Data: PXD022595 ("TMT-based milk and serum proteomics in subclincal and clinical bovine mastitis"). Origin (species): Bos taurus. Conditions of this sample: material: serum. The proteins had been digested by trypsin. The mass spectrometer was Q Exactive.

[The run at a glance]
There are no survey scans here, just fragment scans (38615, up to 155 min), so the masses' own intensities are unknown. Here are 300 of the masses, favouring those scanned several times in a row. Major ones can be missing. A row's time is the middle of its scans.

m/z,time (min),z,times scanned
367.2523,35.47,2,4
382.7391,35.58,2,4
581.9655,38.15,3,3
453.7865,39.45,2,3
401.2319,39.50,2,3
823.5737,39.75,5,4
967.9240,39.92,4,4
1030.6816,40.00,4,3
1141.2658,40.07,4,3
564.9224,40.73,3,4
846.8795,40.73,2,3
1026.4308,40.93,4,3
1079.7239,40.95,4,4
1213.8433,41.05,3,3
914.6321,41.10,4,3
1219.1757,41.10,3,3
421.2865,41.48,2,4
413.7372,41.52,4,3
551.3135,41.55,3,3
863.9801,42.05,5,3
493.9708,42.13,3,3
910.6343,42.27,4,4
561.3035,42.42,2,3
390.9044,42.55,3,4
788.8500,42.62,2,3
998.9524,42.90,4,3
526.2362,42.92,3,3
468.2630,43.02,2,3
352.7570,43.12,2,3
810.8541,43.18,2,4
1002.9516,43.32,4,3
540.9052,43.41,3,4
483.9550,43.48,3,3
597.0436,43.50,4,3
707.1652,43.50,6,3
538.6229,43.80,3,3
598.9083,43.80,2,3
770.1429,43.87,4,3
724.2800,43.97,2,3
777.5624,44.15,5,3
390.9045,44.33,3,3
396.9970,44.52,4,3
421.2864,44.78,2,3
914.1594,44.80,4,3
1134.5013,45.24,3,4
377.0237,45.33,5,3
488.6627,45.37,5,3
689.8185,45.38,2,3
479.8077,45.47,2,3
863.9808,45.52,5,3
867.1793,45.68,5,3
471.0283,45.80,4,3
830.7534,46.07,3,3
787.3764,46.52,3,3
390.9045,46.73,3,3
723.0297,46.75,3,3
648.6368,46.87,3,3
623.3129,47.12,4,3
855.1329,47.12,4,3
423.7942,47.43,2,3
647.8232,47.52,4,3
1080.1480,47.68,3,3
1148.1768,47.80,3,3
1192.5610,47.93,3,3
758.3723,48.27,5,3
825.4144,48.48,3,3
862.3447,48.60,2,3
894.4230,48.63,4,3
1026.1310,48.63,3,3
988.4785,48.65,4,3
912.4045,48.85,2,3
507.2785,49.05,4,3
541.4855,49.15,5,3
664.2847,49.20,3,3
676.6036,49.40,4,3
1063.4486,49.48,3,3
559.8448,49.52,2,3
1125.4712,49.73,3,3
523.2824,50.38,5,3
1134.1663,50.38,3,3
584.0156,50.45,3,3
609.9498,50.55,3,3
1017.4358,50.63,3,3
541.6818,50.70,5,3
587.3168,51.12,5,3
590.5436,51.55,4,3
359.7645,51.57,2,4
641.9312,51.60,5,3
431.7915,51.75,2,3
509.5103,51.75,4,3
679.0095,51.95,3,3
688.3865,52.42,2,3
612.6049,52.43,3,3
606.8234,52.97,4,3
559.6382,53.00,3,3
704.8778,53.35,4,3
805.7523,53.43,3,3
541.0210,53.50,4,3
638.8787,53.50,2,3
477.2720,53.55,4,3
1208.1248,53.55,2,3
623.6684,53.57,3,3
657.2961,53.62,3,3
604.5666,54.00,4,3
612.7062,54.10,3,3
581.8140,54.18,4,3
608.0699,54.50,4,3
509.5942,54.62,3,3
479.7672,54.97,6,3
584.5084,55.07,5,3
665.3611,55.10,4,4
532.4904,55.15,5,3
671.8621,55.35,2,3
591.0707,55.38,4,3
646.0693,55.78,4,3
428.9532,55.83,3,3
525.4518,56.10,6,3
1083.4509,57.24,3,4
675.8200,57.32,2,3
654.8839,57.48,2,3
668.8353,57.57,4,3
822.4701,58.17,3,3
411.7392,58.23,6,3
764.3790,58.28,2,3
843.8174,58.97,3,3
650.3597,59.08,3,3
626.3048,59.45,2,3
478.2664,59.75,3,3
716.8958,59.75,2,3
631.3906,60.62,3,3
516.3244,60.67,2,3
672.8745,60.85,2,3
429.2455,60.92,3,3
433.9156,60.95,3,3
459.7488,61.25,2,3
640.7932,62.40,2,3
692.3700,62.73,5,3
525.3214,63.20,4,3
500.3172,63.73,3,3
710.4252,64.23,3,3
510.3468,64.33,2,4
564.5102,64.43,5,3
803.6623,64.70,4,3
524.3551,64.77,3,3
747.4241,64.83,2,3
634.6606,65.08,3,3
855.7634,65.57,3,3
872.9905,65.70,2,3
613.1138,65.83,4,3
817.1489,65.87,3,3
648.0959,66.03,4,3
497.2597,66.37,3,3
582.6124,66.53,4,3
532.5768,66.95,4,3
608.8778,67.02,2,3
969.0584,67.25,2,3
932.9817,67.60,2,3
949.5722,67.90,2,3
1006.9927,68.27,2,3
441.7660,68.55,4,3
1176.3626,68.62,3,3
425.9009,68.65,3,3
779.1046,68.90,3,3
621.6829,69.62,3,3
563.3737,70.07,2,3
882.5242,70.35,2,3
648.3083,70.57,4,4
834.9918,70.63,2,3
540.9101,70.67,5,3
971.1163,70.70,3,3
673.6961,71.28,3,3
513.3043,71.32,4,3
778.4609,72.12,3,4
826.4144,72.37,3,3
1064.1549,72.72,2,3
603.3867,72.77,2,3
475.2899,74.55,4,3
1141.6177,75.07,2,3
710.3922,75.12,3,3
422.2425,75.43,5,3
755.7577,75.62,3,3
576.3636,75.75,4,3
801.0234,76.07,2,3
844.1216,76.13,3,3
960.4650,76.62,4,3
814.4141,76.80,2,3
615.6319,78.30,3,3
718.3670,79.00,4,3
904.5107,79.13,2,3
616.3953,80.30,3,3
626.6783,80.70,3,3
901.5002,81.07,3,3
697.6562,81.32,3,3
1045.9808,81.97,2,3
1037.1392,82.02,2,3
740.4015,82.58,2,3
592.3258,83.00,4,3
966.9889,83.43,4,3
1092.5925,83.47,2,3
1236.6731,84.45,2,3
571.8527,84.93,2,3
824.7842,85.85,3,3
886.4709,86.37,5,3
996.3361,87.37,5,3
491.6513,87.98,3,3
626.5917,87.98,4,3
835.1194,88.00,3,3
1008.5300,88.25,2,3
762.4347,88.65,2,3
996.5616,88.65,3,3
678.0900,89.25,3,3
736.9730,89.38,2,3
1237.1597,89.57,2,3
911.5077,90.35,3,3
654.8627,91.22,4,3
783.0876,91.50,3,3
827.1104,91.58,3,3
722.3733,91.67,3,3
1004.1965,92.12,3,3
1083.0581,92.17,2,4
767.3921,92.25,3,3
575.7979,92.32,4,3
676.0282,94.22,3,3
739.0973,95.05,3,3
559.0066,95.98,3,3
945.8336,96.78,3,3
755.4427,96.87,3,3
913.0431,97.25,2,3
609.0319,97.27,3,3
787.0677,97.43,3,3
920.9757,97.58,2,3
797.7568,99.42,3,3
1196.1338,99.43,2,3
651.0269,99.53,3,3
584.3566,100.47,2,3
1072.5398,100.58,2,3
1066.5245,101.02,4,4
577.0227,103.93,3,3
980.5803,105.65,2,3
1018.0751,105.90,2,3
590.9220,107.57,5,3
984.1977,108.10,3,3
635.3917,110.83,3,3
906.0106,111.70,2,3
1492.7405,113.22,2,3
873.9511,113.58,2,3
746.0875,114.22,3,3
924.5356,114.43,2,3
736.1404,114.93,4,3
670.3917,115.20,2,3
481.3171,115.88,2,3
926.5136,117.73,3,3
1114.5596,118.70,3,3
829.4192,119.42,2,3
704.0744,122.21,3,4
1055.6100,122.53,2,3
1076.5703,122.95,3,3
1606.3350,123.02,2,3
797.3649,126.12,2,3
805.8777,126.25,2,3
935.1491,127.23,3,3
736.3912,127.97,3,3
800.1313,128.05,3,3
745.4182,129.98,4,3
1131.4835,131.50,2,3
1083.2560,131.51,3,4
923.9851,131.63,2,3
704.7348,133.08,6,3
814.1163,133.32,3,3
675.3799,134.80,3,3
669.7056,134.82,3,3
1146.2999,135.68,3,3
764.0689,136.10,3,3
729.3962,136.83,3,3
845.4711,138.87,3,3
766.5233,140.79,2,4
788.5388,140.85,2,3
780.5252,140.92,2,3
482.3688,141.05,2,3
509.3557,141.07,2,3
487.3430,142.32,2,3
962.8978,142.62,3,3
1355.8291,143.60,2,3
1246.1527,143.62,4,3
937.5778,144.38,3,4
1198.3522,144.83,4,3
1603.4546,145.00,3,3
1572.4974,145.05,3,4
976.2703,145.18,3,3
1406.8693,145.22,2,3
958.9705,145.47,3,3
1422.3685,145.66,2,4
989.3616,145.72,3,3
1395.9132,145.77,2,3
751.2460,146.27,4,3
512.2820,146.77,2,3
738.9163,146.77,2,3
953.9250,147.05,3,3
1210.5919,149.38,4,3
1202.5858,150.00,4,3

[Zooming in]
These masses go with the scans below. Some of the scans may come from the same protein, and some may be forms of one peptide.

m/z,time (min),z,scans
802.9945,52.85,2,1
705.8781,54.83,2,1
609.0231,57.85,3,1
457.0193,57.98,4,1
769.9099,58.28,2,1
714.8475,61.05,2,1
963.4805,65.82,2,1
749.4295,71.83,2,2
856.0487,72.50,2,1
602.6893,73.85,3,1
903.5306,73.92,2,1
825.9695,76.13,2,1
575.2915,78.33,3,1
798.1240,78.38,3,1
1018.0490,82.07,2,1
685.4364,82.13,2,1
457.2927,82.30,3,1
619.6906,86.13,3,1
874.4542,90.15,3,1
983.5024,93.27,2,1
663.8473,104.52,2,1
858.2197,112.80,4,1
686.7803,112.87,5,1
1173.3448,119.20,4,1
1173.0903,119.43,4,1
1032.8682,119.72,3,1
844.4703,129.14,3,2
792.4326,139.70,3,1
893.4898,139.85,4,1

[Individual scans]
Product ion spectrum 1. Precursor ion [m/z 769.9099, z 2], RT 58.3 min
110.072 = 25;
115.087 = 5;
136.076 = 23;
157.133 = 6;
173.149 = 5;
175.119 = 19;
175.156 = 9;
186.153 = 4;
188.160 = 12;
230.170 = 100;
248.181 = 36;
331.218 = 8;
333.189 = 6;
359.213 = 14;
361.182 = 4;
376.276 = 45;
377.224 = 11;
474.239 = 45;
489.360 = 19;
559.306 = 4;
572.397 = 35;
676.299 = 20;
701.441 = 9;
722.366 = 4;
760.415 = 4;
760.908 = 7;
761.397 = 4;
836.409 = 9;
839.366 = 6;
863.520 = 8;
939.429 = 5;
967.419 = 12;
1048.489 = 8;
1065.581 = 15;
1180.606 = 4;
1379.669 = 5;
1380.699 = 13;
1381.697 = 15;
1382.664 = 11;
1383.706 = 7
Peak identities:
y1+: 376.276
y3+: 572.397
y5+: 863.520
y7+: 1065.581
y8+: 1180.606
b1+: 359.213
b2+: 474.239
b4+: 676.299
b5+: 839.366
b6+: 967.419
a1+: 331.218
a6+: 939.429
parent-H2O++: 760.908
parent-NH3++: 761.397
Y immonium: 136.076
whole tag: 230.170
Sequence: [TMT6plex]-EN[Deamidated]SDYQPVK[TMT6plex]
How sure: 99%
Protein: Complement C5 (C5, F1MY85)

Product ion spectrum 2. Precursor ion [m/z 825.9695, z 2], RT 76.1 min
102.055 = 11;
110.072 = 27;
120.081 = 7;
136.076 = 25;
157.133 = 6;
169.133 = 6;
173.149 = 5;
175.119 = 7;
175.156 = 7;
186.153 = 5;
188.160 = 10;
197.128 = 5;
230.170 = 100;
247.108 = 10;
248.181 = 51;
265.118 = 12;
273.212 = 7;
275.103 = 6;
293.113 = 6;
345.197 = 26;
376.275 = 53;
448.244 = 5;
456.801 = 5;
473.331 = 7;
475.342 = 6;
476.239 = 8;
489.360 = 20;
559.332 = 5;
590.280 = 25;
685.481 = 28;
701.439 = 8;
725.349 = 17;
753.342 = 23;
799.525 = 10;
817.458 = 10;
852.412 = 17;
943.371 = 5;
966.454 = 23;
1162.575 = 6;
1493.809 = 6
Peak identities:
y1+: 376.275
y2+: 489.360
y4+: 685.481
y5+: 799.525
b1+: 345.197
b2+: 476.239
b3+: 590.280
b4+: 753.342
b5+: 852.412
b6+: 966.454
b8+: 1162.575
a2+: 448.244
a4+: 725.349
parent-NH3++: 817.458
internal-PV-CO: 169.133
internal-PV: 197.128
Y immonium: 136.076
whole tag: 230.170
Sequence: [TMT6plex]-DMNYVNPVIK[TMT6plex]
How sure: 99%
Protein: Complement C5 (C5, F1MY85)

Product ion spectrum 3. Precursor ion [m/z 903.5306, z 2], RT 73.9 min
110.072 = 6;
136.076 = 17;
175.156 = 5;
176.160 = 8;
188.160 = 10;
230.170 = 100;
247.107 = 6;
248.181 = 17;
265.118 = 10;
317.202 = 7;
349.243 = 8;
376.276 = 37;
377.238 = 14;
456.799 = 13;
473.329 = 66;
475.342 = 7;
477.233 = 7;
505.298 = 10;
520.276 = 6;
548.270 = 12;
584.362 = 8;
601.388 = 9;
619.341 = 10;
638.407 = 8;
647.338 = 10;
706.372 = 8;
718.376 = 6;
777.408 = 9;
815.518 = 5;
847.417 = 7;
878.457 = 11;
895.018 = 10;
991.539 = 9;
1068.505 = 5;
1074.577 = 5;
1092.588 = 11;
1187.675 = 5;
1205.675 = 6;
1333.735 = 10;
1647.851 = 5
Peak identities:
y1+: 376.276
y2+: 473.329
y3+: 601.388
y5+: 815.518
b1+: 377.238
b2+: 505.298
b3+: 619.341
b4+: 706.372
b5+: 777.408
b6+: 878.457
b7+: 991.539
b8+: 1092.588
b9+: 1205.675
b10+: 1333.735
y3-NH3+: 584.362
b8-H2O+: 1074.577
a1+: 349.243
parent-NH3++: 895.018
whole tag: 230.170
Sequence: [TMT6plex]-FQNSATLTIQPK[TMT6plex]
How sure: 99%
Protein: Complement C5 (C5, F1MY85)
Likely interfering peptide: [TMT6plex]-SC[Carbamidomethyl]AVAEYGVYVK[TMT6plex] (2+), giving y2+ 475.342, b2+ 477.233, b3+ 548.270, y3+ 638.407, b4+ 647.338, b5+ 718.376, b6+ 847.417

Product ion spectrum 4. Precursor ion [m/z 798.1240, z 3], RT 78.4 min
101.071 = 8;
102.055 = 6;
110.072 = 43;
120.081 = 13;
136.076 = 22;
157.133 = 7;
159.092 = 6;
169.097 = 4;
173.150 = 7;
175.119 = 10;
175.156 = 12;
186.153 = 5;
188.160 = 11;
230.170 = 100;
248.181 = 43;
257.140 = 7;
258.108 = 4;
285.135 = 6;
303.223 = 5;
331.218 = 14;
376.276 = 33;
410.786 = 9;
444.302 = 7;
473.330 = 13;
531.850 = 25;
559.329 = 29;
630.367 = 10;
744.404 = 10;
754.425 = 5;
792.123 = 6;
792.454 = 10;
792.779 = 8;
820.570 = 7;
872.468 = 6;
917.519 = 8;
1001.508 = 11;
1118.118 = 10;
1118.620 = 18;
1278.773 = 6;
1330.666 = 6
Peak identities:
y1+: 376.276
y3+: 820.570
y3++: 410.786
y5++: 531.850
y7+: 1278.773
y12++: 917.519
b1+: 331.218
b2+: 444.302
b3+: 559.329
b4+: 630.367
b5+: 744.404
b6+: 872.468
b7+: 1001.508
b10+: 1330.666
a1+: 303.223
parent-H2O+++: 792.123
parent-NH3+++: 792.454
Q immonium: 101.071
E immonium: 102.055
whole tag: 230.170
Sequence: [TMT6plex]-TLDANQEITDLESK[TMT6plex]K[TMT6plex]
How sure: 99%
Protein: Complement C5 (C5, F1MY85)

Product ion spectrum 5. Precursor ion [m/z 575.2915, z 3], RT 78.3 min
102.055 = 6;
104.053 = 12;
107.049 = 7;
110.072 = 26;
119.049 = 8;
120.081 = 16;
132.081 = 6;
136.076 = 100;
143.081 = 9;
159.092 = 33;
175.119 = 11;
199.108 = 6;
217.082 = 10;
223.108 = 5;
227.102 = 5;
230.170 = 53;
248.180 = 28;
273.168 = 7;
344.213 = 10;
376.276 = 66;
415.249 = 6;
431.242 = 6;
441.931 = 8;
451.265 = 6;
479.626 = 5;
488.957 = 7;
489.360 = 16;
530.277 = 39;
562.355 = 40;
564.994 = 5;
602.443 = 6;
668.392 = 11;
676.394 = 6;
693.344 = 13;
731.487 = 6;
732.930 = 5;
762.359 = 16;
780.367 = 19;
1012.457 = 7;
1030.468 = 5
Peak identities:
y1+: 376.276
y2+: 562.355
b1+: 344.213
b2+: 415.249
b3+: 530.277
b4+: 693.344
b5+: 780.367
b7+: 1030.468
y2-NH3++: 273.168
b5-H2O+: 762.359
b7-H2O+: 1012.457
M immonium: 104.053
Y immonium: 136.076
W immonium: 159.092
whole tag: 230.170
Sequence: [TMT6plex]-NADYSYSMWK[TMT6plex] at M+1
How sure: 99%
Protein: Complement C5 (C5, F1MY85)

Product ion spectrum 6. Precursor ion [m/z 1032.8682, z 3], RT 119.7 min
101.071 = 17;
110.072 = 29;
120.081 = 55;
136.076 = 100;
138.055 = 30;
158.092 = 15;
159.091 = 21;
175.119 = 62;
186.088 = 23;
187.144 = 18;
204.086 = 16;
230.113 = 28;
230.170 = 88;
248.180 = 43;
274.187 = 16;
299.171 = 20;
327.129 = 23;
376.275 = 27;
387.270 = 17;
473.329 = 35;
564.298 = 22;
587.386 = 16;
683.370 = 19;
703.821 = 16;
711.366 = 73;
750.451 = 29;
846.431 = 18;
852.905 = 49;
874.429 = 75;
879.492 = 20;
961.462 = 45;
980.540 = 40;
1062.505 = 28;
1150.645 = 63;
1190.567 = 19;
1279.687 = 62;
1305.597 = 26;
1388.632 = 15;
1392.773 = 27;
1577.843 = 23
Peak identities:
y1+: 175.119
y2+: 274.187
y3+: 387.270
y5+: 587.386
y6+: 750.451
y7+: 879.492
y8+: 980.540
y10+: 1150.645
y11+: 1279.687
y12+: 1392.773
y14+: 1577.843
b4+: 564.298
b5+: 711.366
b6+: 874.429
b7+: 961.462
b8+: 1062.505
b9+: 1190.567
b10+: 1305.597
y1-NH3+: 158.092
b11-H2O+: 1388.632
a5+: 683.370
a6+: 846.431
internal-NA: 186.088
internal-TQ: 230.113
internal-INA: 299.171
Q immonium: 101.071
F immonium: 120.081
Y immonium: 136.076
whole tag: 230.170
Sequence: [TMT6plex]-YGGGFYSTQDTINAIEGLTEYSLLVR
How sure: 90%
Protein: Complement C5 (C5, F1MY85)

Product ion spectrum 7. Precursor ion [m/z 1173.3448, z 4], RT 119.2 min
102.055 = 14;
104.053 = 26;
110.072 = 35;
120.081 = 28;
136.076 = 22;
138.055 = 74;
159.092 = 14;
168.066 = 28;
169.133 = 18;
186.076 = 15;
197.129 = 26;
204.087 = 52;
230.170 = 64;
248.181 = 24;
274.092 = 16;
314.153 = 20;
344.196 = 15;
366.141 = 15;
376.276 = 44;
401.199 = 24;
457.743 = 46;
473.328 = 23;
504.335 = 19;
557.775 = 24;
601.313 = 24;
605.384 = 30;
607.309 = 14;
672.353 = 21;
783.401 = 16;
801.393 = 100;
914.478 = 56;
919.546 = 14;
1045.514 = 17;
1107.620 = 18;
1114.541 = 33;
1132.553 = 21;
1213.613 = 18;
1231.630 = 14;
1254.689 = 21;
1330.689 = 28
Peak identities:
y1+: 376.276
y2+: 504.335
y3+: 605.384
y6+: 919.546
y8+: 1107.620
y9+: 1254.689
b4+: 601.313
b5+: 672.353
b6+: 801.393
b7+: 914.478
b8+: 1045.514
b9+: 1132.553
b10+: 1231.630
b11+: 1330.689
b9-H2O+: 1114.541
b10-H2O+: 1213.613
internal-VP-CO: 169.133
internal-VP: 197.129
internal-PVF: 344.196
E immonium: 102.055
M immonium: 104.053
H immonium: 110.072
F immonium: 120.081
Y immonium: 136.076
W immonium: 159.092
whole tag: 230.170
Sequence: [TMT6plex]-GNAEAELMSVVPVFYVYHYLEAGHNWDIFSTNSLTQK[TMT6plex] at M+2
How sure: 80%
Next best: [TMT6plex]-GNAEAELMSVVPVFYVYHYLEAGHN[Deamidated]WDIFSTNSLTQK[TMT6plex] at M+1 10%
A deamidated peptide is hard to tell from a heavier isotope of the unmodified one.
Protein: Complement C5 (C5, F1MY85)

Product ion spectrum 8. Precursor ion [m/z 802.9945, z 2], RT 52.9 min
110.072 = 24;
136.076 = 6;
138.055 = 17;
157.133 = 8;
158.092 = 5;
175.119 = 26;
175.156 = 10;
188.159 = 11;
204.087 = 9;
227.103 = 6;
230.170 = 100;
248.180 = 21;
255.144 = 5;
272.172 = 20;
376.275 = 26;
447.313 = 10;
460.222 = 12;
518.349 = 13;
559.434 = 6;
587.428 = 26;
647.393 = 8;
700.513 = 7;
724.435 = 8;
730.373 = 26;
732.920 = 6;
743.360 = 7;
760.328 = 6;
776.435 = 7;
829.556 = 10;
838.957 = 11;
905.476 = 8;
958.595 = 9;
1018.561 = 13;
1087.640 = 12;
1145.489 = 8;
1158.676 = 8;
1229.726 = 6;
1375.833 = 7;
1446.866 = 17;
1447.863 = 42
Peak identities:
y1+: 376.275
y2+: 447.313
y3+: 518.349
y4+: 647.393
y5+: 776.435
y6+: 905.476
y7+: 1018.561
b1+: 587.428
b2+: 700.513
b3+: 829.556
b4+: 958.595
b5+: 1087.640
b6+: 1158.676
a1+: 559.434
whole tag: 230.170
Sequence: [TMT6plex]-K[TMT6plex]IEEEAAK[TMT6plex]
How sure: 99%
Protein: Complement C5 (C5, F1MY85)

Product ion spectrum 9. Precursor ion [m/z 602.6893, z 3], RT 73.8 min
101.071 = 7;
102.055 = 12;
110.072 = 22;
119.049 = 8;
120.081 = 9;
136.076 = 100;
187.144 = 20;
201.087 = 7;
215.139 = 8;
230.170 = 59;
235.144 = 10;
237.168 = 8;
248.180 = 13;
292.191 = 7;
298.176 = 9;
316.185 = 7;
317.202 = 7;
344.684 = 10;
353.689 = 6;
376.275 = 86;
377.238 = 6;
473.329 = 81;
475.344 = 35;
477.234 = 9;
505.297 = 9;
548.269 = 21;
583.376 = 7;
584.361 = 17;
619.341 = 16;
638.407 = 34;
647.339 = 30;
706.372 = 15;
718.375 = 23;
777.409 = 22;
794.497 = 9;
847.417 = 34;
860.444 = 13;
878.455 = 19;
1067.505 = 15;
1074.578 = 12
Same neutral mass as scan 3, in a different charge state and at about the same time. Shared peaks include that scan's b1+, b2+, b3+, b4+, b5+, b6+, y1+ and y2+.
Peak identities:
y1+: 376.275
y2+: 473.329
y2++: 237.168
b1+: 377.238
b2+: 505.297
b3+: 619.341
b4+: 706.372
b5+: 777.409
b6+: 878.455
y3-H2O+: 583.376
y3-NH3+: 584.361
b6-H2O+: 860.444
b8-H2O+: 1074.578
internal-TLT-H2O: 298.176
internal-TLT: 316.185
Q immonium: 101.071
F immonium: 120.081
whole tag: 230.170
Sequence: [TMT6plex]-FQNSATLTIQPK[TMT6plex]
How sure: 99%
Protein: Complement C5 (C5, F1MY85)

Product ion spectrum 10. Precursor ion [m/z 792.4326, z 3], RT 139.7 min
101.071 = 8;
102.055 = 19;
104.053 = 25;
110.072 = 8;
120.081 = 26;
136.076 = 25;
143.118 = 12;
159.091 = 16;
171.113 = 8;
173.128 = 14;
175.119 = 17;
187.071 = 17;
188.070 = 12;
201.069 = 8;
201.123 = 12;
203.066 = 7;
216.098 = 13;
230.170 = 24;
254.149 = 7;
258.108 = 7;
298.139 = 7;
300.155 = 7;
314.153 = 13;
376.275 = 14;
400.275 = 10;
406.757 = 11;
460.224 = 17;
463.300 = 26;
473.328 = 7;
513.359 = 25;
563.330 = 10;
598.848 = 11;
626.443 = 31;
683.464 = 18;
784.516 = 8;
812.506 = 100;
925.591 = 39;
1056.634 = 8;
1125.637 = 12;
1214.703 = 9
Peak identities:
b2+: 400.275
b3+: 513.359
b4+: 626.443
b5+: 683.464
b6+: 812.506
b7+: 925.591
b8+: 1056.634
b10+: 1214.703
y1-H2O+: 102.055
a6+: 784.516
internal-IG-CO: 143.118
internal-IG: 171.113
internal-LS-CO: 173.128
internal-GE: 187.071
internal-LS: 201.123
internal-DS: 203.066
internal-SQ: 216.098
internal-QE: 258.108
internal-IGE: 300.155
Q immonium: 101.071
M immonium: 104.053
whole tag: 230.170
Sequence: [TMT6plex]-GLLIGEIMSAVLSQEGIDSLT
How sure: 90%
Protein: Complement C5 (C5, F1MY85)

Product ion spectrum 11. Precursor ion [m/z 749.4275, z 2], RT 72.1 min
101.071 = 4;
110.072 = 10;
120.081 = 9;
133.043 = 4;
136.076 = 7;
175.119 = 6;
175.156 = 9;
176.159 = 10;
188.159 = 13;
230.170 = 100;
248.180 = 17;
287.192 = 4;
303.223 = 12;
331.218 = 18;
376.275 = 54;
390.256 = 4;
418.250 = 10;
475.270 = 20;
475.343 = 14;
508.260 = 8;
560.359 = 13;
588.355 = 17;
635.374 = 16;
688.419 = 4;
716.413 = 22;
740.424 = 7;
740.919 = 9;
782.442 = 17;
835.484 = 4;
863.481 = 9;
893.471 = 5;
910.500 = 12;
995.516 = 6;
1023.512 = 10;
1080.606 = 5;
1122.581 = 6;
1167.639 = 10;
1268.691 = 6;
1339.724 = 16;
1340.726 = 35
Peak identities:
y1+: 376.275
y2+: 475.343
y3+: 635.374
y4+: 782.442
y5+: 910.500
y7+: 1080.606
y8+: 1167.639
b1+: 331.218
b2+: 418.250
b3+: 475.270
b4+: 588.355
b5+: 716.413
b6+: 863.481
b7+: 1023.512
b8+: 1122.581
y5-NH3+: 893.471
a1+: 303.223
a2+: 390.256
a4+: 560.359
a5+: 688.419
a6+: 835.484
a7+: 995.516
parent-H2O++: 740.424
parent-NH3++: 740.919
Q immonium: 101.071
F immonium: 120.081
C(cam) immonium: 133.043
whole tag: 230.170
Sequence: [TMT6plex]-TSGIQFC[Carbamidomethyl]VK[TMT6plex]
How sure: 99%
Protein: Complement C5 (C5, F1MY85)

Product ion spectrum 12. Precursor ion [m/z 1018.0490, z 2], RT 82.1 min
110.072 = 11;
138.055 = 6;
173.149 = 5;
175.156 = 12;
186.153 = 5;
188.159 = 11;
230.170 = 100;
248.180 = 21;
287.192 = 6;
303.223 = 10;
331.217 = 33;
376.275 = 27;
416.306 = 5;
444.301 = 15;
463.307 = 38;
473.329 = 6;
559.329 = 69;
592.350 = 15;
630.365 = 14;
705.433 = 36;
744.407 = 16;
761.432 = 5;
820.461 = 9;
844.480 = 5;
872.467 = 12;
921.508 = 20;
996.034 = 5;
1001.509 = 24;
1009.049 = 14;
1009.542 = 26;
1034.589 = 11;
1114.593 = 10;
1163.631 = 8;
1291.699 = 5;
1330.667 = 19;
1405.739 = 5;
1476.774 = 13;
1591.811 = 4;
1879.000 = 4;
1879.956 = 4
Relative to scan 4, this peptide measures about 357.27 Da lighter. Recurring here: scan 4's b2+, b3+, b4+, b5+, b6+, b7+, b10+ and y1+. Shifted by that mass: scan 4's y3+ to 463.307 (y2+ here), y7+ to 921.508 (y6+ here).
Peak identities:
y1+: 376.275
y2+: 463.307
y3+: 592.350
y4+: 705.433
y5+: 820.461
y6+: 921.508
y7+: 1034.589
y8+: 1163.631
y9+: 1291.699
y10+: 1405.739
y11+: 1476.774
y12+: 1591.811
b1+: 331.217
b2+: 444.301
b3+: 559.329
b4+: 630.365
b5+: 744.407
b6+: 872.467
b7+: 1001.509
b8+: 1114.593
b10+: 1330.667
a1+: 303.223
a2+: 416.306
parent-H2O++: 1009.049
parent-NH3++: 1009.542
whole tag: 230.170
Sequence: [TMT6plex]-TLDANQEITDLESK[TMT6plex]
How sure: 99%
Protein: Complement C5 (C5, F1MY85)

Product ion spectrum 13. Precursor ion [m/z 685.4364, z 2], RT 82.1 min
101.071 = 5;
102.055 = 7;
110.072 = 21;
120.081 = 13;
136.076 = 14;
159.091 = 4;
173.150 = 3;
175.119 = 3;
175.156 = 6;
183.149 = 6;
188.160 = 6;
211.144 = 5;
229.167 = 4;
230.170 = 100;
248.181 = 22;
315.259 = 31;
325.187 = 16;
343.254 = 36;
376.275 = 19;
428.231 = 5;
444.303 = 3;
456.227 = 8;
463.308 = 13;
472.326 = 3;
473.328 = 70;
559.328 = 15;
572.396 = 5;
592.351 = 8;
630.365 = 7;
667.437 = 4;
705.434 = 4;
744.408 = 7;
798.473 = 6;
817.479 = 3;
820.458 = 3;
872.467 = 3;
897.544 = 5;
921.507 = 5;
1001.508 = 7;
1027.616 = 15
Peak identities:
y1+: 376.275
y2+: 473.328
y3+: 572.396
y5+: 817.479
y7+: 1027.616
b1+: 343.254
b4+: 667.437
b5+: 798.473
b6+: 897.544
a1+: 315.259
internal-PLN: 325.187
internal-PLNM: 456.227
whole tag: 230.170
Sequence: [TMT6plex]-IPLNMVPK[TMT6plex]
How sure: 99%
Protein: Complement C5 (C5, F1MY85)

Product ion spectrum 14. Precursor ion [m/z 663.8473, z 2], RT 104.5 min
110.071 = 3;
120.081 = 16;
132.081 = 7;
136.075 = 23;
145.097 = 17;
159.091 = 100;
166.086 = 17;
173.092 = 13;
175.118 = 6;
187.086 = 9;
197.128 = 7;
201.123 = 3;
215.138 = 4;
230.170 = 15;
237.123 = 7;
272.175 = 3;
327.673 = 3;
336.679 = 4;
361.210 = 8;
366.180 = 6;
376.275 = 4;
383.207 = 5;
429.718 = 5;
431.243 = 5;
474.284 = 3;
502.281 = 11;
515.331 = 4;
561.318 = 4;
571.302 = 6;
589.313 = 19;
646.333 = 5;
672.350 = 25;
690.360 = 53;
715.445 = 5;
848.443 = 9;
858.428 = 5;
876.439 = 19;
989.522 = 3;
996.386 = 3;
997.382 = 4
Peak identities:
y1+: 166.086
y2+: 237.123
b3+: 431.243
b4+: 502.281
b5+: 589.313
b6+: 690.360
b7+: 876.439
b8+: 989.522
b5-H2O+: 571.302
b6-H2O+: 672.350
b7-H2O+: 858.428
a4+: 474.284
a5+: 561.318
a7+: 848.443
internal-TA-CO: 145.097
internal-TA: 173.092
internal-LT-H2O: 197.128
internal-LT: 215.138
F immonium: 120.081
W immonium: 159.091
whole tag: 230.170
Sequence: [TMT6plex]-GGSASTWLTAF
How sure: 99%
Protein: Complement C5 (C5, F1MY85)

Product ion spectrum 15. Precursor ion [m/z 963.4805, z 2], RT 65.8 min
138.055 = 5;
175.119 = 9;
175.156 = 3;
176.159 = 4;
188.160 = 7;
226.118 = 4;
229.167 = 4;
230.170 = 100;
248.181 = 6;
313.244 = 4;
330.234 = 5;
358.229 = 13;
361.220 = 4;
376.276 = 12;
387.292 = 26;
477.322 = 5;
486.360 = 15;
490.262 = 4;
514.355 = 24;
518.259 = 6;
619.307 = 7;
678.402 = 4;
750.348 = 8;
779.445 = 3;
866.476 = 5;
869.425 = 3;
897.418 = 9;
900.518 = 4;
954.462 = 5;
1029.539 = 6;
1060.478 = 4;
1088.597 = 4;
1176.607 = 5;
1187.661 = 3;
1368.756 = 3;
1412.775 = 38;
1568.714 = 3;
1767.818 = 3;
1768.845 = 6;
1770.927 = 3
Peak identities:
y1+: 376.276
y2+: 477.322
y4+: 678.402
y5+: 779.445
y6+: 866.476
y7+: 1029.539
y8+: 1176.607
y11+: 1568.714
b1+: 358.229
b2+: 518.259
b3+: 619.307
b4+: 750.348
b5+: 897.418
b6+: 1060.478
a1+: 330.234
a2+: 490.262
a5+: 869.425
whole tag: 230.170
Sequence: [TMT6plex]-QC[Carbamidomethyl]TMFYSTSNTK[TMT6plex]
How sure: 99%
Protein: Complement C5 (C5, F1MY85)

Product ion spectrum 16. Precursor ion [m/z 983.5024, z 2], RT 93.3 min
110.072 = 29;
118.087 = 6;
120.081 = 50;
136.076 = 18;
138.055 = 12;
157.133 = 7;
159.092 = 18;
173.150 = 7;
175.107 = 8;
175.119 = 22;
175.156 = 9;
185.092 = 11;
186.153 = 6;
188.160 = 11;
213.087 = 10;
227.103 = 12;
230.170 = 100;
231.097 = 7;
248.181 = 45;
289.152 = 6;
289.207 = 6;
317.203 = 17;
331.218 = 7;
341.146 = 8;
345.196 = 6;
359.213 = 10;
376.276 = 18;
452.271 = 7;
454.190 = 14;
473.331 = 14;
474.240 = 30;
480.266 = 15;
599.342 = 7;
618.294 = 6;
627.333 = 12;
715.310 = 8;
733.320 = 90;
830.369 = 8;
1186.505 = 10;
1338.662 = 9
Peak identities:
y1+: 175.119
y10+: 1338.662
b1+: 317.203
b2+: 480.266
b3+: 627.333
a1+: 289.207
a2+: 452.271
a3+: 599.342
H immonium: 110.072
F immonium: 120.081
Y immonium: 136.076
W immonium: 159.092
whole tag: 230.170
Sequence: [TMT6plex]-SYFPESWLWEVHR at M+1
How sure: 45%
Protein: Complement C5 (C5, F1MY85), if the peptide is right

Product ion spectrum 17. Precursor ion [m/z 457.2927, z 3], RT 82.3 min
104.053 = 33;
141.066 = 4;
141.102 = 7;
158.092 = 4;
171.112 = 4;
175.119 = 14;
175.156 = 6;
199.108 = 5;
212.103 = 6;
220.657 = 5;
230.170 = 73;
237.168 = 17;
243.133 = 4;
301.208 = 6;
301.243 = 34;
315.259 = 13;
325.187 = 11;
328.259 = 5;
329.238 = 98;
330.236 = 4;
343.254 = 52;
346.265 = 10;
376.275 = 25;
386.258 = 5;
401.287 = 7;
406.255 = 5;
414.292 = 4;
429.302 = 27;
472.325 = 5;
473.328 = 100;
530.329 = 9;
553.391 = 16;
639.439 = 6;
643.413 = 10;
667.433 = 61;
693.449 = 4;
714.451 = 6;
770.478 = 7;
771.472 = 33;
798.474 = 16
The same neutral mass as scan 13, at another charge and at about the same time. Shared peaks include that scan's b1+, b4+, b5+, y1+ and y2+.
Peak identities:
y1+: 376.275
y2+: 473.328
y2++: 237.168
b1+: 343.254
b3+: 553.391
b4+: 667.433
b5+: 798.474
a1+: 315.259
a4+: 639.439
a5+: 770.478
internal-PLN: 325.187
M immonium: 104.053
whole tag: 230.170
Sequence: [TMT6plex]-IPLNMVPK[TMT6plex]
How sure: 99%
Protein: Complement C5 (C5, F1MY85)

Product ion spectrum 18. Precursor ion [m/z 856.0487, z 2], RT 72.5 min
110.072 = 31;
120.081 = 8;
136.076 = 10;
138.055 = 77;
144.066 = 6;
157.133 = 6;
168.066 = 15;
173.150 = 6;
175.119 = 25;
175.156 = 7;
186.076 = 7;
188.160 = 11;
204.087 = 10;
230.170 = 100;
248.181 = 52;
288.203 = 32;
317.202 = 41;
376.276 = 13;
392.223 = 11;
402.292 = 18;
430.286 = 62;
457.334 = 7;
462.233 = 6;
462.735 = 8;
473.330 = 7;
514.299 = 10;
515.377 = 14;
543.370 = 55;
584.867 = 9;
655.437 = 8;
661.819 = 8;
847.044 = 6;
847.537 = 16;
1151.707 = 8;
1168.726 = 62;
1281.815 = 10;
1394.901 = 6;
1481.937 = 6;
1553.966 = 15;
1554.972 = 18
Peak identities:
y1+: 175.119
y2+: 288.203
y4+: 514.299
y8+: 1168.726
y8++: 584.867
y9+: 1281.815
y10+: 1394.901
b1+: 317.202
b2+: 430.286
b3+: 543.370
y8-NH3+: 1151.707
a2+: 402.292
a3+: 515.377
parent-H2O++: 847.044
parent-NH3++: 847.537
internal-PVTK[TMT6plex]: 655.437
whole tag: 230.170
Sequence: [TMT6plex]-SLLPVTK[TMT6plex]PEIR
How sure: 99%
Protein: Complement C5 (C5, F1MY85)

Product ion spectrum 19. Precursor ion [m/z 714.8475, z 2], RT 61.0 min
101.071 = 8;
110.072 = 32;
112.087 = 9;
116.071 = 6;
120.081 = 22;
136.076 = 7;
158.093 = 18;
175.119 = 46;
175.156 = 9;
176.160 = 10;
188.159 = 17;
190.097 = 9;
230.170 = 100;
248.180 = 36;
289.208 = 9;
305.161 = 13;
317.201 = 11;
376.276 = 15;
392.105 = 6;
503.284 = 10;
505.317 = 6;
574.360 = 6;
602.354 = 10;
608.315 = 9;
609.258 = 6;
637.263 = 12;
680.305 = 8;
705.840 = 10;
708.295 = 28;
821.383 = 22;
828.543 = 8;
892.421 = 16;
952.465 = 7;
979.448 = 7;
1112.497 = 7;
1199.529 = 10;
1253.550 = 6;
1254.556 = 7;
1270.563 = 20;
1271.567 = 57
Peak identities:
y1+: 175.119
y5+: 608.315
y8+: 952.465
y9+: 1112.497
b1+: 317.201
b3+: 637.263
b4+: 708.295
b5+: 821.383
b6+: 892.421
b7+: 979.448
y1-NH3+: 158.093
y2-NH3+: 305.161
a1+: 289.208
a4+: 680.305
parent-H2O++: 705.840
internal-C[Carbamidomethyl]C[Carbamidomethyl]A: 392.105
Q immonium: 101.071
R-NH3 immonium: 112.087
F immonium: 120.081
whole tag: 230.170
Sequence: [TMT6plex]-SC[Carbamidomethyl]C[Carbamidomethyl]AIASQFR
How sure: 99%
Protein: Complement C5 (C5, F1MY85)

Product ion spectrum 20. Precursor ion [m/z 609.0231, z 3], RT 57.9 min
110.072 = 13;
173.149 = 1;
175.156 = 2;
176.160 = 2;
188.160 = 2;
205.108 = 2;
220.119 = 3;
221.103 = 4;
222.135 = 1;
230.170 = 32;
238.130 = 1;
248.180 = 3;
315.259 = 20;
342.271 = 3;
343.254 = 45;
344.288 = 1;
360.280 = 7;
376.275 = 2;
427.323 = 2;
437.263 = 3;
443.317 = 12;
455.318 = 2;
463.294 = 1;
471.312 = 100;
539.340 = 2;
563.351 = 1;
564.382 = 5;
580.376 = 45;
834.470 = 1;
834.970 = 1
Peak identities:
y1+: 376.275
y2+: 539.340
b4++: 437.263
H immonium: 110.072
whole tag: 230.170
Sequence: [TMT6plex]-NK[TMT6plex]GDLYHYK[TMT6plex]
How sure: 90%
Protein: Complement C5 (C5, F1MY85)

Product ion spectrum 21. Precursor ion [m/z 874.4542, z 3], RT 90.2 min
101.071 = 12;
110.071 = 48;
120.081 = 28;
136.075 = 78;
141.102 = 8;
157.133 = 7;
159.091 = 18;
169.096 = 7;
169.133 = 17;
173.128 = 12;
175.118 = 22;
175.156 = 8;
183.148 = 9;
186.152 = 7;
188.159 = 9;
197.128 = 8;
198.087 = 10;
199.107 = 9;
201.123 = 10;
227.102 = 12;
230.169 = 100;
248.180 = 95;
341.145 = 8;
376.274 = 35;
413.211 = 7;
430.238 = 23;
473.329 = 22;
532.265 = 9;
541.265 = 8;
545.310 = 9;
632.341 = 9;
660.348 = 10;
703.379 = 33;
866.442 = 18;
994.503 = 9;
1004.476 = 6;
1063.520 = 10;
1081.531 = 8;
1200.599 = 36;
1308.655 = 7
Peak identities:
y1+: 175.118
y4+: 430.238
y6+: 660.348
y9+: 1004.476
y11+: 1200.599
b3+: 545.310
b4+: 632.341
b5+: 703.379
b6+: 866.442
b7+: 994.503
b8+: 1081.531
b10+: 1308.655
y4-NH3+: 413.211
b8-H2O+: 1063.520
Q immonium: 101.071
Y immonium: 136.075
whole tag: 230.169
Sequence: [TMT6plex]-LSDSAYQSINIPVTQDMVPSAR
How sure: 99%
Protein: Complement C5 (C5, F1MY85)

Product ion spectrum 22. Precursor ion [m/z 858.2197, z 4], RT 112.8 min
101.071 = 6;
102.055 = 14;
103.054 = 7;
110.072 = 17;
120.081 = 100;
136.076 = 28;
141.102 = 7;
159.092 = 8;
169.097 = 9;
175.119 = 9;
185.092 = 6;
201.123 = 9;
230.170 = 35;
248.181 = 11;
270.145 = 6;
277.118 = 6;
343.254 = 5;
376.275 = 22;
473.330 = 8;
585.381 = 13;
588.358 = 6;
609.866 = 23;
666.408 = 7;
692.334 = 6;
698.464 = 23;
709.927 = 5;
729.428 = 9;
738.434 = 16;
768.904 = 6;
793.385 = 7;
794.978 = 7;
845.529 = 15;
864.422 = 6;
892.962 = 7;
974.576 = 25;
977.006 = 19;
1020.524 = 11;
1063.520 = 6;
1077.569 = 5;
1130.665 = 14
Peak identities:
y1+: 376.275
y3+: 588.358
y10++: 768.904
y12++: 892.962
y14++: 977.006
y15++: 1020.524
b1+: 343.254
b3+: 585.381
b4+: 698.464
b5+: 845.529
b6+: 974.576
b8+: 1130.665
internal-PA-CO: 141.102
internal-PA: 169.097
internal-SP: 185.092
internal-LS: 201.123
internal-PAT: 270.145
internal-FE: 277.118
E immonium: 102.055
H immonium: 110.072
F immonium: 120.081
Y immonium: 136.076
whole tag: 230.170
Sequence: [TMT6plex]-IIELFEVGFLSPATFTVYEYHRPDK[TMT6plex]
How sure: 99%
Protein: Complement C5 (C5, F1MY85)

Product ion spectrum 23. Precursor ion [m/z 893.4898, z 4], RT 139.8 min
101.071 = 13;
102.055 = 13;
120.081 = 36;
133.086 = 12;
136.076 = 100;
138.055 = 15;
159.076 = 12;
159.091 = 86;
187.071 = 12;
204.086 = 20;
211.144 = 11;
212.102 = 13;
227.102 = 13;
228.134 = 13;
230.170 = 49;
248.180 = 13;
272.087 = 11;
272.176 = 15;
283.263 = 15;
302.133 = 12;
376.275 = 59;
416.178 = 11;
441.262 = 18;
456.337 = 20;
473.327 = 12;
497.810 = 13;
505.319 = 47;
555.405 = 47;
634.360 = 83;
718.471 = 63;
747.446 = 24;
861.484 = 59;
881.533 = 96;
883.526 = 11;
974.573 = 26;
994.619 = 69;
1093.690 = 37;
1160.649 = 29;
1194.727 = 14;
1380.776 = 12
Peak identities:
y1+: 376.275
y2+: 505.319
y3+: 634.360
y4+: 747.446
y5+: 861.484
y6+: 974.573
y7+: 1160.649
b2+: 456.337
b3+: 555.405
b4+: 718.471
b5+: 881.533
b6+: 994.619
b7+: 1093.690
b8+: 1194.727
internal-TG: 159.076
internal-GE: 187.071
internal-LN: 228.134
internal-TAE: 302.133
internal-TGEQ: 416.178
Q immonium: 101.071
E immonium: 102.055
Y immonium: 136.076
W immonium: 159.091
whole tag: 230.170
Sequence: [TMT6plex]-LLVYYIVTGEQTAELVSDSVWLNIEEK[TMT6plex] at M+1
How sure: 95%
Protein: Complement C5 (C5, F1MY85)

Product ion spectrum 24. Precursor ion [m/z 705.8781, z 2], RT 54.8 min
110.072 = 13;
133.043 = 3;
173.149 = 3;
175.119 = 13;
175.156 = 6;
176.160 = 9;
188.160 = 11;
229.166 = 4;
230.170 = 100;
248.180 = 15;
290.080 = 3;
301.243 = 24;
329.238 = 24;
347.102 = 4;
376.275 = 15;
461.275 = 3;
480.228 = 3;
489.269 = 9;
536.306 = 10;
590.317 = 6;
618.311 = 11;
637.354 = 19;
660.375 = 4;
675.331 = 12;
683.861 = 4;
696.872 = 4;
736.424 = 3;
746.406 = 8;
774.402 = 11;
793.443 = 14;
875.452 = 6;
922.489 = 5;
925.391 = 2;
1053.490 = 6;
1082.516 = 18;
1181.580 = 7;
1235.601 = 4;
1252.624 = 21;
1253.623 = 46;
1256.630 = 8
Peak identities:
y1+: 376.275
y2+: 536.306
y3+: 637.354
y4+: 736.424
y5+: 793.443
y6+: 922.489
y7+: 1082.516
b1+: 329.238
b2+: 489.269
b3+: 618.311
b4+: 675.331
b5+: 774.402
b6+: 875.452
a1+: 301.243
a2+: 461.275
a3+: 590.317
a5+: 746.406
parent-H2O++: 696.872
internal-C[Carbamidomethyl]EG: 347.102
C(cam) immonium: 133.043
whole tag: 230.170
Sequence: [TMT6plex]-VC[Carbamidomethyl]EGVTC[Carbamidomethyl]K[TMT6plex]
How sure: 99%
Protein: Complement C5 (C5, F1MY85)

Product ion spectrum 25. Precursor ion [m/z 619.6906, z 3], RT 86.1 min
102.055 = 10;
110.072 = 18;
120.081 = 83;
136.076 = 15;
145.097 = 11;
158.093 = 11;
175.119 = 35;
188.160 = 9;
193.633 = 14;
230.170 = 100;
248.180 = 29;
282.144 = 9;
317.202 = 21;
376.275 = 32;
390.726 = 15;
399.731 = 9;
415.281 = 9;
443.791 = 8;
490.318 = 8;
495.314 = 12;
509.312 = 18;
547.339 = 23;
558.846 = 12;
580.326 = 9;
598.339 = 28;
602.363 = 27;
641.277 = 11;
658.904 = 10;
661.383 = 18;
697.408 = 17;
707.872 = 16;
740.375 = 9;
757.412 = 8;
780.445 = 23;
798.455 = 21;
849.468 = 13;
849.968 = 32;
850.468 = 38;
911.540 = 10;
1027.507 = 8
Peak identities:
y1+: 175.119
y6+: 740.375
y9+: 1027.507
y11++: 757.412
b3++: 415.281
b4++: 443.791
b5++: 509.312
b6++: 558.846
b7++: 602.363
b8++: 658.904
y1-NH3+: 158.093
E immonium: 102.055
F immonium: 120.081
whole tag: 230.170
Sequence: [TMT6plex]-LK[TMT6plex]EGMVSIMSFR at M+1
How sure: 99%
Protein: Complement C5 (C5, F1MY85)

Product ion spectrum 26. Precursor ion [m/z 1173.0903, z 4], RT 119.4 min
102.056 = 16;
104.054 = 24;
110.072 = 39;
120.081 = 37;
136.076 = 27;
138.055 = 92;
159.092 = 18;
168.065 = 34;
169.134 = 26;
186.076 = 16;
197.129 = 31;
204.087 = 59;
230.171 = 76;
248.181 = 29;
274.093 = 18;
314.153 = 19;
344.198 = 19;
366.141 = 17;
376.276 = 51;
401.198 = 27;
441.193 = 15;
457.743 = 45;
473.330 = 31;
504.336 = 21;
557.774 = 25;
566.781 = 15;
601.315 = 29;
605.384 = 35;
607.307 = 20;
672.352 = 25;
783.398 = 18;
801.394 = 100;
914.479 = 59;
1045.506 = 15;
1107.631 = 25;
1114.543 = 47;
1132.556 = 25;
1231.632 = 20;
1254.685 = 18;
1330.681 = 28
Peak identities:
y1+: 376.276
y2+: 504.336
y3+: 605.384
y8+: 1107.631
y9+: 1254.685
b4+: 601.315
b5+: 672.352
b6+: 801.394
b7+: 914.479
b8+: 1045.506
b9+: 1132.556
b10+: 1231.632
b11+: 1330.681
b6-H2O+: 783.398
b9-H2O+: 1114.543
internal-VP-CO: 169.134
internal-VP: 197.129
internal-PVF: 344.198
E immonium: 102.056
M immonium: 104.054
H immonium: 110.072
F immonium: 120.081
Y immonium: 136.076
W immonium: 159.092
whole tag: 230.171
Sequence: [TMT6plex]-GNAEAELMSVVPVFYVYHYLEAGHN[Deamidated]WDIFSTNSLTQK[TMT6plex]
How sure: 40%
Next best: [TMT6plex]-GNAEAELMSVVPVFYVYHYLEAGHNWDIFSTNSLTQK[TMT6plex] at M+1 35%
A deamidated peptide is hard to tell from a heavier isotope of the unmodified one.
Protein: Complement C5 (C5, F1MY85), if the peptide is right

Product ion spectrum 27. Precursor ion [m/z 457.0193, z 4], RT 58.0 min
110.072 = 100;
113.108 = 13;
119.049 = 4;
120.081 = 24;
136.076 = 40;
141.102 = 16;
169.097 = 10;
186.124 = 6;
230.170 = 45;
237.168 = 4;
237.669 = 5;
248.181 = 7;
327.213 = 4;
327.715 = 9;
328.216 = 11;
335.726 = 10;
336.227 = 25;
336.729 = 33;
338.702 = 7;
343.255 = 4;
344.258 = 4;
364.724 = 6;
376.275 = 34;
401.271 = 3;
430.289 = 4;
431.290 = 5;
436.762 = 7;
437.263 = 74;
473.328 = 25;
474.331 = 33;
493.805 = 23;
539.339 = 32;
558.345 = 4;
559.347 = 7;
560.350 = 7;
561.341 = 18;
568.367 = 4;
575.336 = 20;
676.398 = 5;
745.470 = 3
Same neutral mass as scan 20, at another charge and at about the same time. Recurring here: that scan's b4++, y1+ and y2+.
Peak identities:
y1+: 376.275
y2+: 539.339
y3+: 676.398
y3++: 338.702
b4++: 437.263
b5++: 493.805
b6++: 575.336
H immonium: 110.072
Y immonium: 136.076
whole tag: 230.170
Sequence: [TMT6plex]-NK[TMT6plex]GDLYHYK[TMT6plex]
How sure: 99%
Protein: Complement C5 (C5, F1MY85)

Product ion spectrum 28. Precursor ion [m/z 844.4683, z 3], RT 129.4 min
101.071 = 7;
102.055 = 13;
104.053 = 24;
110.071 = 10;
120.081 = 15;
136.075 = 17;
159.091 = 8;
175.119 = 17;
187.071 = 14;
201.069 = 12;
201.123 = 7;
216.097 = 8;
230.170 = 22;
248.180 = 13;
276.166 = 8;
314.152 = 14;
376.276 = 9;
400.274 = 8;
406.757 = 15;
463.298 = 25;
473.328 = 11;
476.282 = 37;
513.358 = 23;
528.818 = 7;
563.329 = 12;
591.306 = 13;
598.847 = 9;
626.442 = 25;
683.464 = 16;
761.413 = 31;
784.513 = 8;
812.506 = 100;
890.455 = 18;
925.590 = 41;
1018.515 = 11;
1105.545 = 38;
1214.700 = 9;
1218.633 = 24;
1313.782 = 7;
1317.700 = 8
Against scan 10, the neutral mass is about 156.11 Da heavier. The peaks in common include scan 10's b2+, b3+, b4+, b5+, b6+, b7+ and b10+.
Peak identities:
y1+: 175.119
y2+: 276.166
y4+: 476.282
y5+: 591.306
y7+: 761.413
y8+: 890.455
y9+: 1018.515
y10+: 1105.545
y11+: 1218.633
y12+: 1317.700
b2+: 400.274
b3+: 513.358
b4+: 626.442
b5+: 683.464
b6+: 812.506
b7+: 925.590
b10+: 1214.700
a6+: 784.513
internal-GE: 187.071
internal-LS: 201.123
internal-SQ: 216.097
Q immonium: 101.071
E immonium: 102.055
M immonium: 104.053
whole tag: 230.170
Sequence: [TMT6plex]-GLLIGEIMSAVLSQEGIDSLTR
How sure: 99%
Protein: Complement C5 (C5, F1MY85)

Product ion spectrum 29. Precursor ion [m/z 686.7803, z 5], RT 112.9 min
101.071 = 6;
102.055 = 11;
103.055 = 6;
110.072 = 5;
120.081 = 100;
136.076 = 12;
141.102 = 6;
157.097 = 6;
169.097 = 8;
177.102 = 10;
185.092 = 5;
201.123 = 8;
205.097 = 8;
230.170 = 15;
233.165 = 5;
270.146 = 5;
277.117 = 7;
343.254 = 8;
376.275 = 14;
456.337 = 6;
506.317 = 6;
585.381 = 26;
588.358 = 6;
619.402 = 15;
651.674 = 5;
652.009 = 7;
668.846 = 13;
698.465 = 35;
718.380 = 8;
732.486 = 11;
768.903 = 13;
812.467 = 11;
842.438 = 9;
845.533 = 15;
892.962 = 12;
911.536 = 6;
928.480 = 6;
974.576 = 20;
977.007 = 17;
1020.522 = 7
Same neutral mass as scan 22, at another charge and at about the same time. Recurring here: scan 22's b5+, b6+, y1+, y3+, y10++, y12++, y14++ and y15++.
Peak identities:
y1+: 376.275
y3+: 588.358
y8++: 668.846
y9++: 718.380
y10++: 768.903
y11++: 842.438
y12++: 892.962
y13++: 928.480
y14++: 977.007
y14+++: 651.674
y15++: 1020.522
b1+: 343.254
b2+: 456.337
b3+: 585.381
b4+: 698.465
b5+: 845.533
b6+: 974.576
internal-PA-CO: 141.102
internal-VG: 157.097
internal-PA: 169.097
internal-GF-CO: 177.102
internal-SP: 185.092
internal-LS: 201.123
internal-GF: 205.097
internal-PAT: 270.146
internal-FE: 277.117
E immonium: 102.055
H immonium: 110.072
F immonium: 120.081
Y immonium: 136.076
whole tag: 230.170
y14+++ M+1: 652.009
Sequence: [TMT6plex]-IIELFEVGFLSPATFTVYEYHRPDK[TMT6plex]
How sure: 90%
Protein: Complement C5 (C5, F1MY85)

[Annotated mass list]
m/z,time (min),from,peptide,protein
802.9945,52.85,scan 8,[TMT6plex]-K[TMT6plex]IEEEAAK[TMT6plex],Complement C5 (F1MY85)
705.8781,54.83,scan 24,[TMT6plex]-VC[Carbamidomethyl]EGVTC[Carbamidomethyl]K[TMT6plex],Complement C5 (F1MY85)
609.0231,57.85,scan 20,[TMT6plex]-NK[TMT6plex]GDLYHYK[TMT6plex],Complement C5 (F1MY85)
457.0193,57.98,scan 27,[TMT6plex]-NK[TMT6plex]GDLYHYK[TMT6plex],Complement C5 (F1MY85)
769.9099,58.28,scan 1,[TMT6plex]-EN[Deamidated]SDYQPVK[TMT6plex],Complement C5 (F1MY85)
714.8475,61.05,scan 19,[TMT6plex]-SC[Carbamidomethyl]C[Carbamidomethyl]AIASQFR,Complement C5 (F1MY85)
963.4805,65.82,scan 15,[TMT6plex]-QC[Carbamidomethyl]TMFYSTSNTK[TMT6plex],Complement C5 (F1MY85)
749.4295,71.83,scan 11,[TMT6plex]-TSGIQFC[Carbamidomethyl]VK[TMT6plex],Complement C5 (F1MY85)
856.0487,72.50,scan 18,[TMT6plex]-SLLPVTK[TMT6plex]PEIR,Complement C5 (F1MY85)
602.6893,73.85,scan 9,[TMT6plex]-FQNSATLTIQPK[TMT6plex],Complement C5 (F1MY85)
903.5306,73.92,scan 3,[TMT6plex]-FQNSATLTIQPK[TMT6plex],Complement C5 (F1MY85)
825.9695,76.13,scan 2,[TMT6plex]-DMNYVNPVIK[TMT6plex],Complement C5 (F1MY85)
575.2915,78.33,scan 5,[TMT6plex]-NADYSYSMWK[TMT6plex] at M+1,Complement C5 (F1MY85)
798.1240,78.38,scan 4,[TMT6plex]-TLDANQEITDLESK[TMT6plex]K[TMT6plex],Complement C5 (F1MY85)
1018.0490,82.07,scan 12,[TMT6plex]-TLDANQEITDLESK[TMT6plex],Complement C5 (F1MY85)
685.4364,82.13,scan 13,[TMT6plex]-IPLNMVPK[TMT6plex],Complement C5 (F1MY85)
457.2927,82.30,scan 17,[TMT6plex]-IPLNMVPK[TMT6plex],Complement C5 (F1MY85)
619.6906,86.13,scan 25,[TMT6plex]-LK[TMT6plex]EGMVSIMSFR at M+1,Complement C5 (F1MY85)
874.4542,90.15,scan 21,[TMT6plex]-LSDSAYQSINIPVTQDMVPSAR,Complement C5 (F1MY85)
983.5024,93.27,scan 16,[TMT6plex]-SYFPESWLWEVHR at M+1 (only a guess),"Complement C5 (F1MY85), if the peptide is right"
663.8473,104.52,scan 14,[TMT6plex]-GGSASTWLTAF,Complement C5 (F1MY85)
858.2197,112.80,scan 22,[TMT6plex]-IIELFEVGFLSPATFTVYEYHRPDK[TMT6plex],Complement C5 (F1MY85)
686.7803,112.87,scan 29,[TMT6plex]-IIELFEVGFLSPATFTVYEYHRPDK[TMT6plex],Complement C5 (F1MY85)
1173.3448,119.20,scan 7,[TMT6plex]-GNAEAELMSVVPVFYVYHYLEAGHNWDIFSTNSLTQK[TMT6plex] at M+2 (uncertain),Complement C5 (F1MY85)
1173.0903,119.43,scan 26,[TMT6plex]-GNAEAELMSVVPVFYVYHYLEAGHN[Deamidated]WDIFSTNSLTQK[TMT6plex] (only a guess),"Complement C5 (F1MY85), if the peptide is right"
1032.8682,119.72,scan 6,[TMT6plex]-YGGGFYSTQDTINAIEGLTEYSLLVR,Complement C5 (F1MY85)
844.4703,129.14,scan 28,[TMT6plex]-GLLIGEIMSAVLSQEGIDSLTR,Complement C5 (F1MY85)
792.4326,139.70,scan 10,[TMT6plex]-GLLIGEIMSAVLSQEGIDSLT,Complement C5 (F1MY85)
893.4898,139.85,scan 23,[TMT6plex]-LLVYYIVTGEQTAELVSDSVWLNIEEK[TMT6plex] at M+1,Complement C5 (F1MY85)

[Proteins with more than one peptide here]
- Scans 1, 2, 3, 4, 5, 6, 7, 8, 9, 10, 11, 12, 13, 14, 15, 17, 18, 19, 20, 21, 22, 23, 24, 25, 27, 28 and 29: 23 peptides of Complement C5 (C5, F1MY85). These scans cover residues 79-90, 394-408, 518-566, 682-689, 730-739, 756-766, 850-858, 963-970, 981-1002, 1006-1042, 1049-1081, 1120-1128, 1263-1272, 1280-1305, 1319-1327, 1477-1513 and 1517-1524 of its 1677 residues. Scans 16 and 26 may belong here too.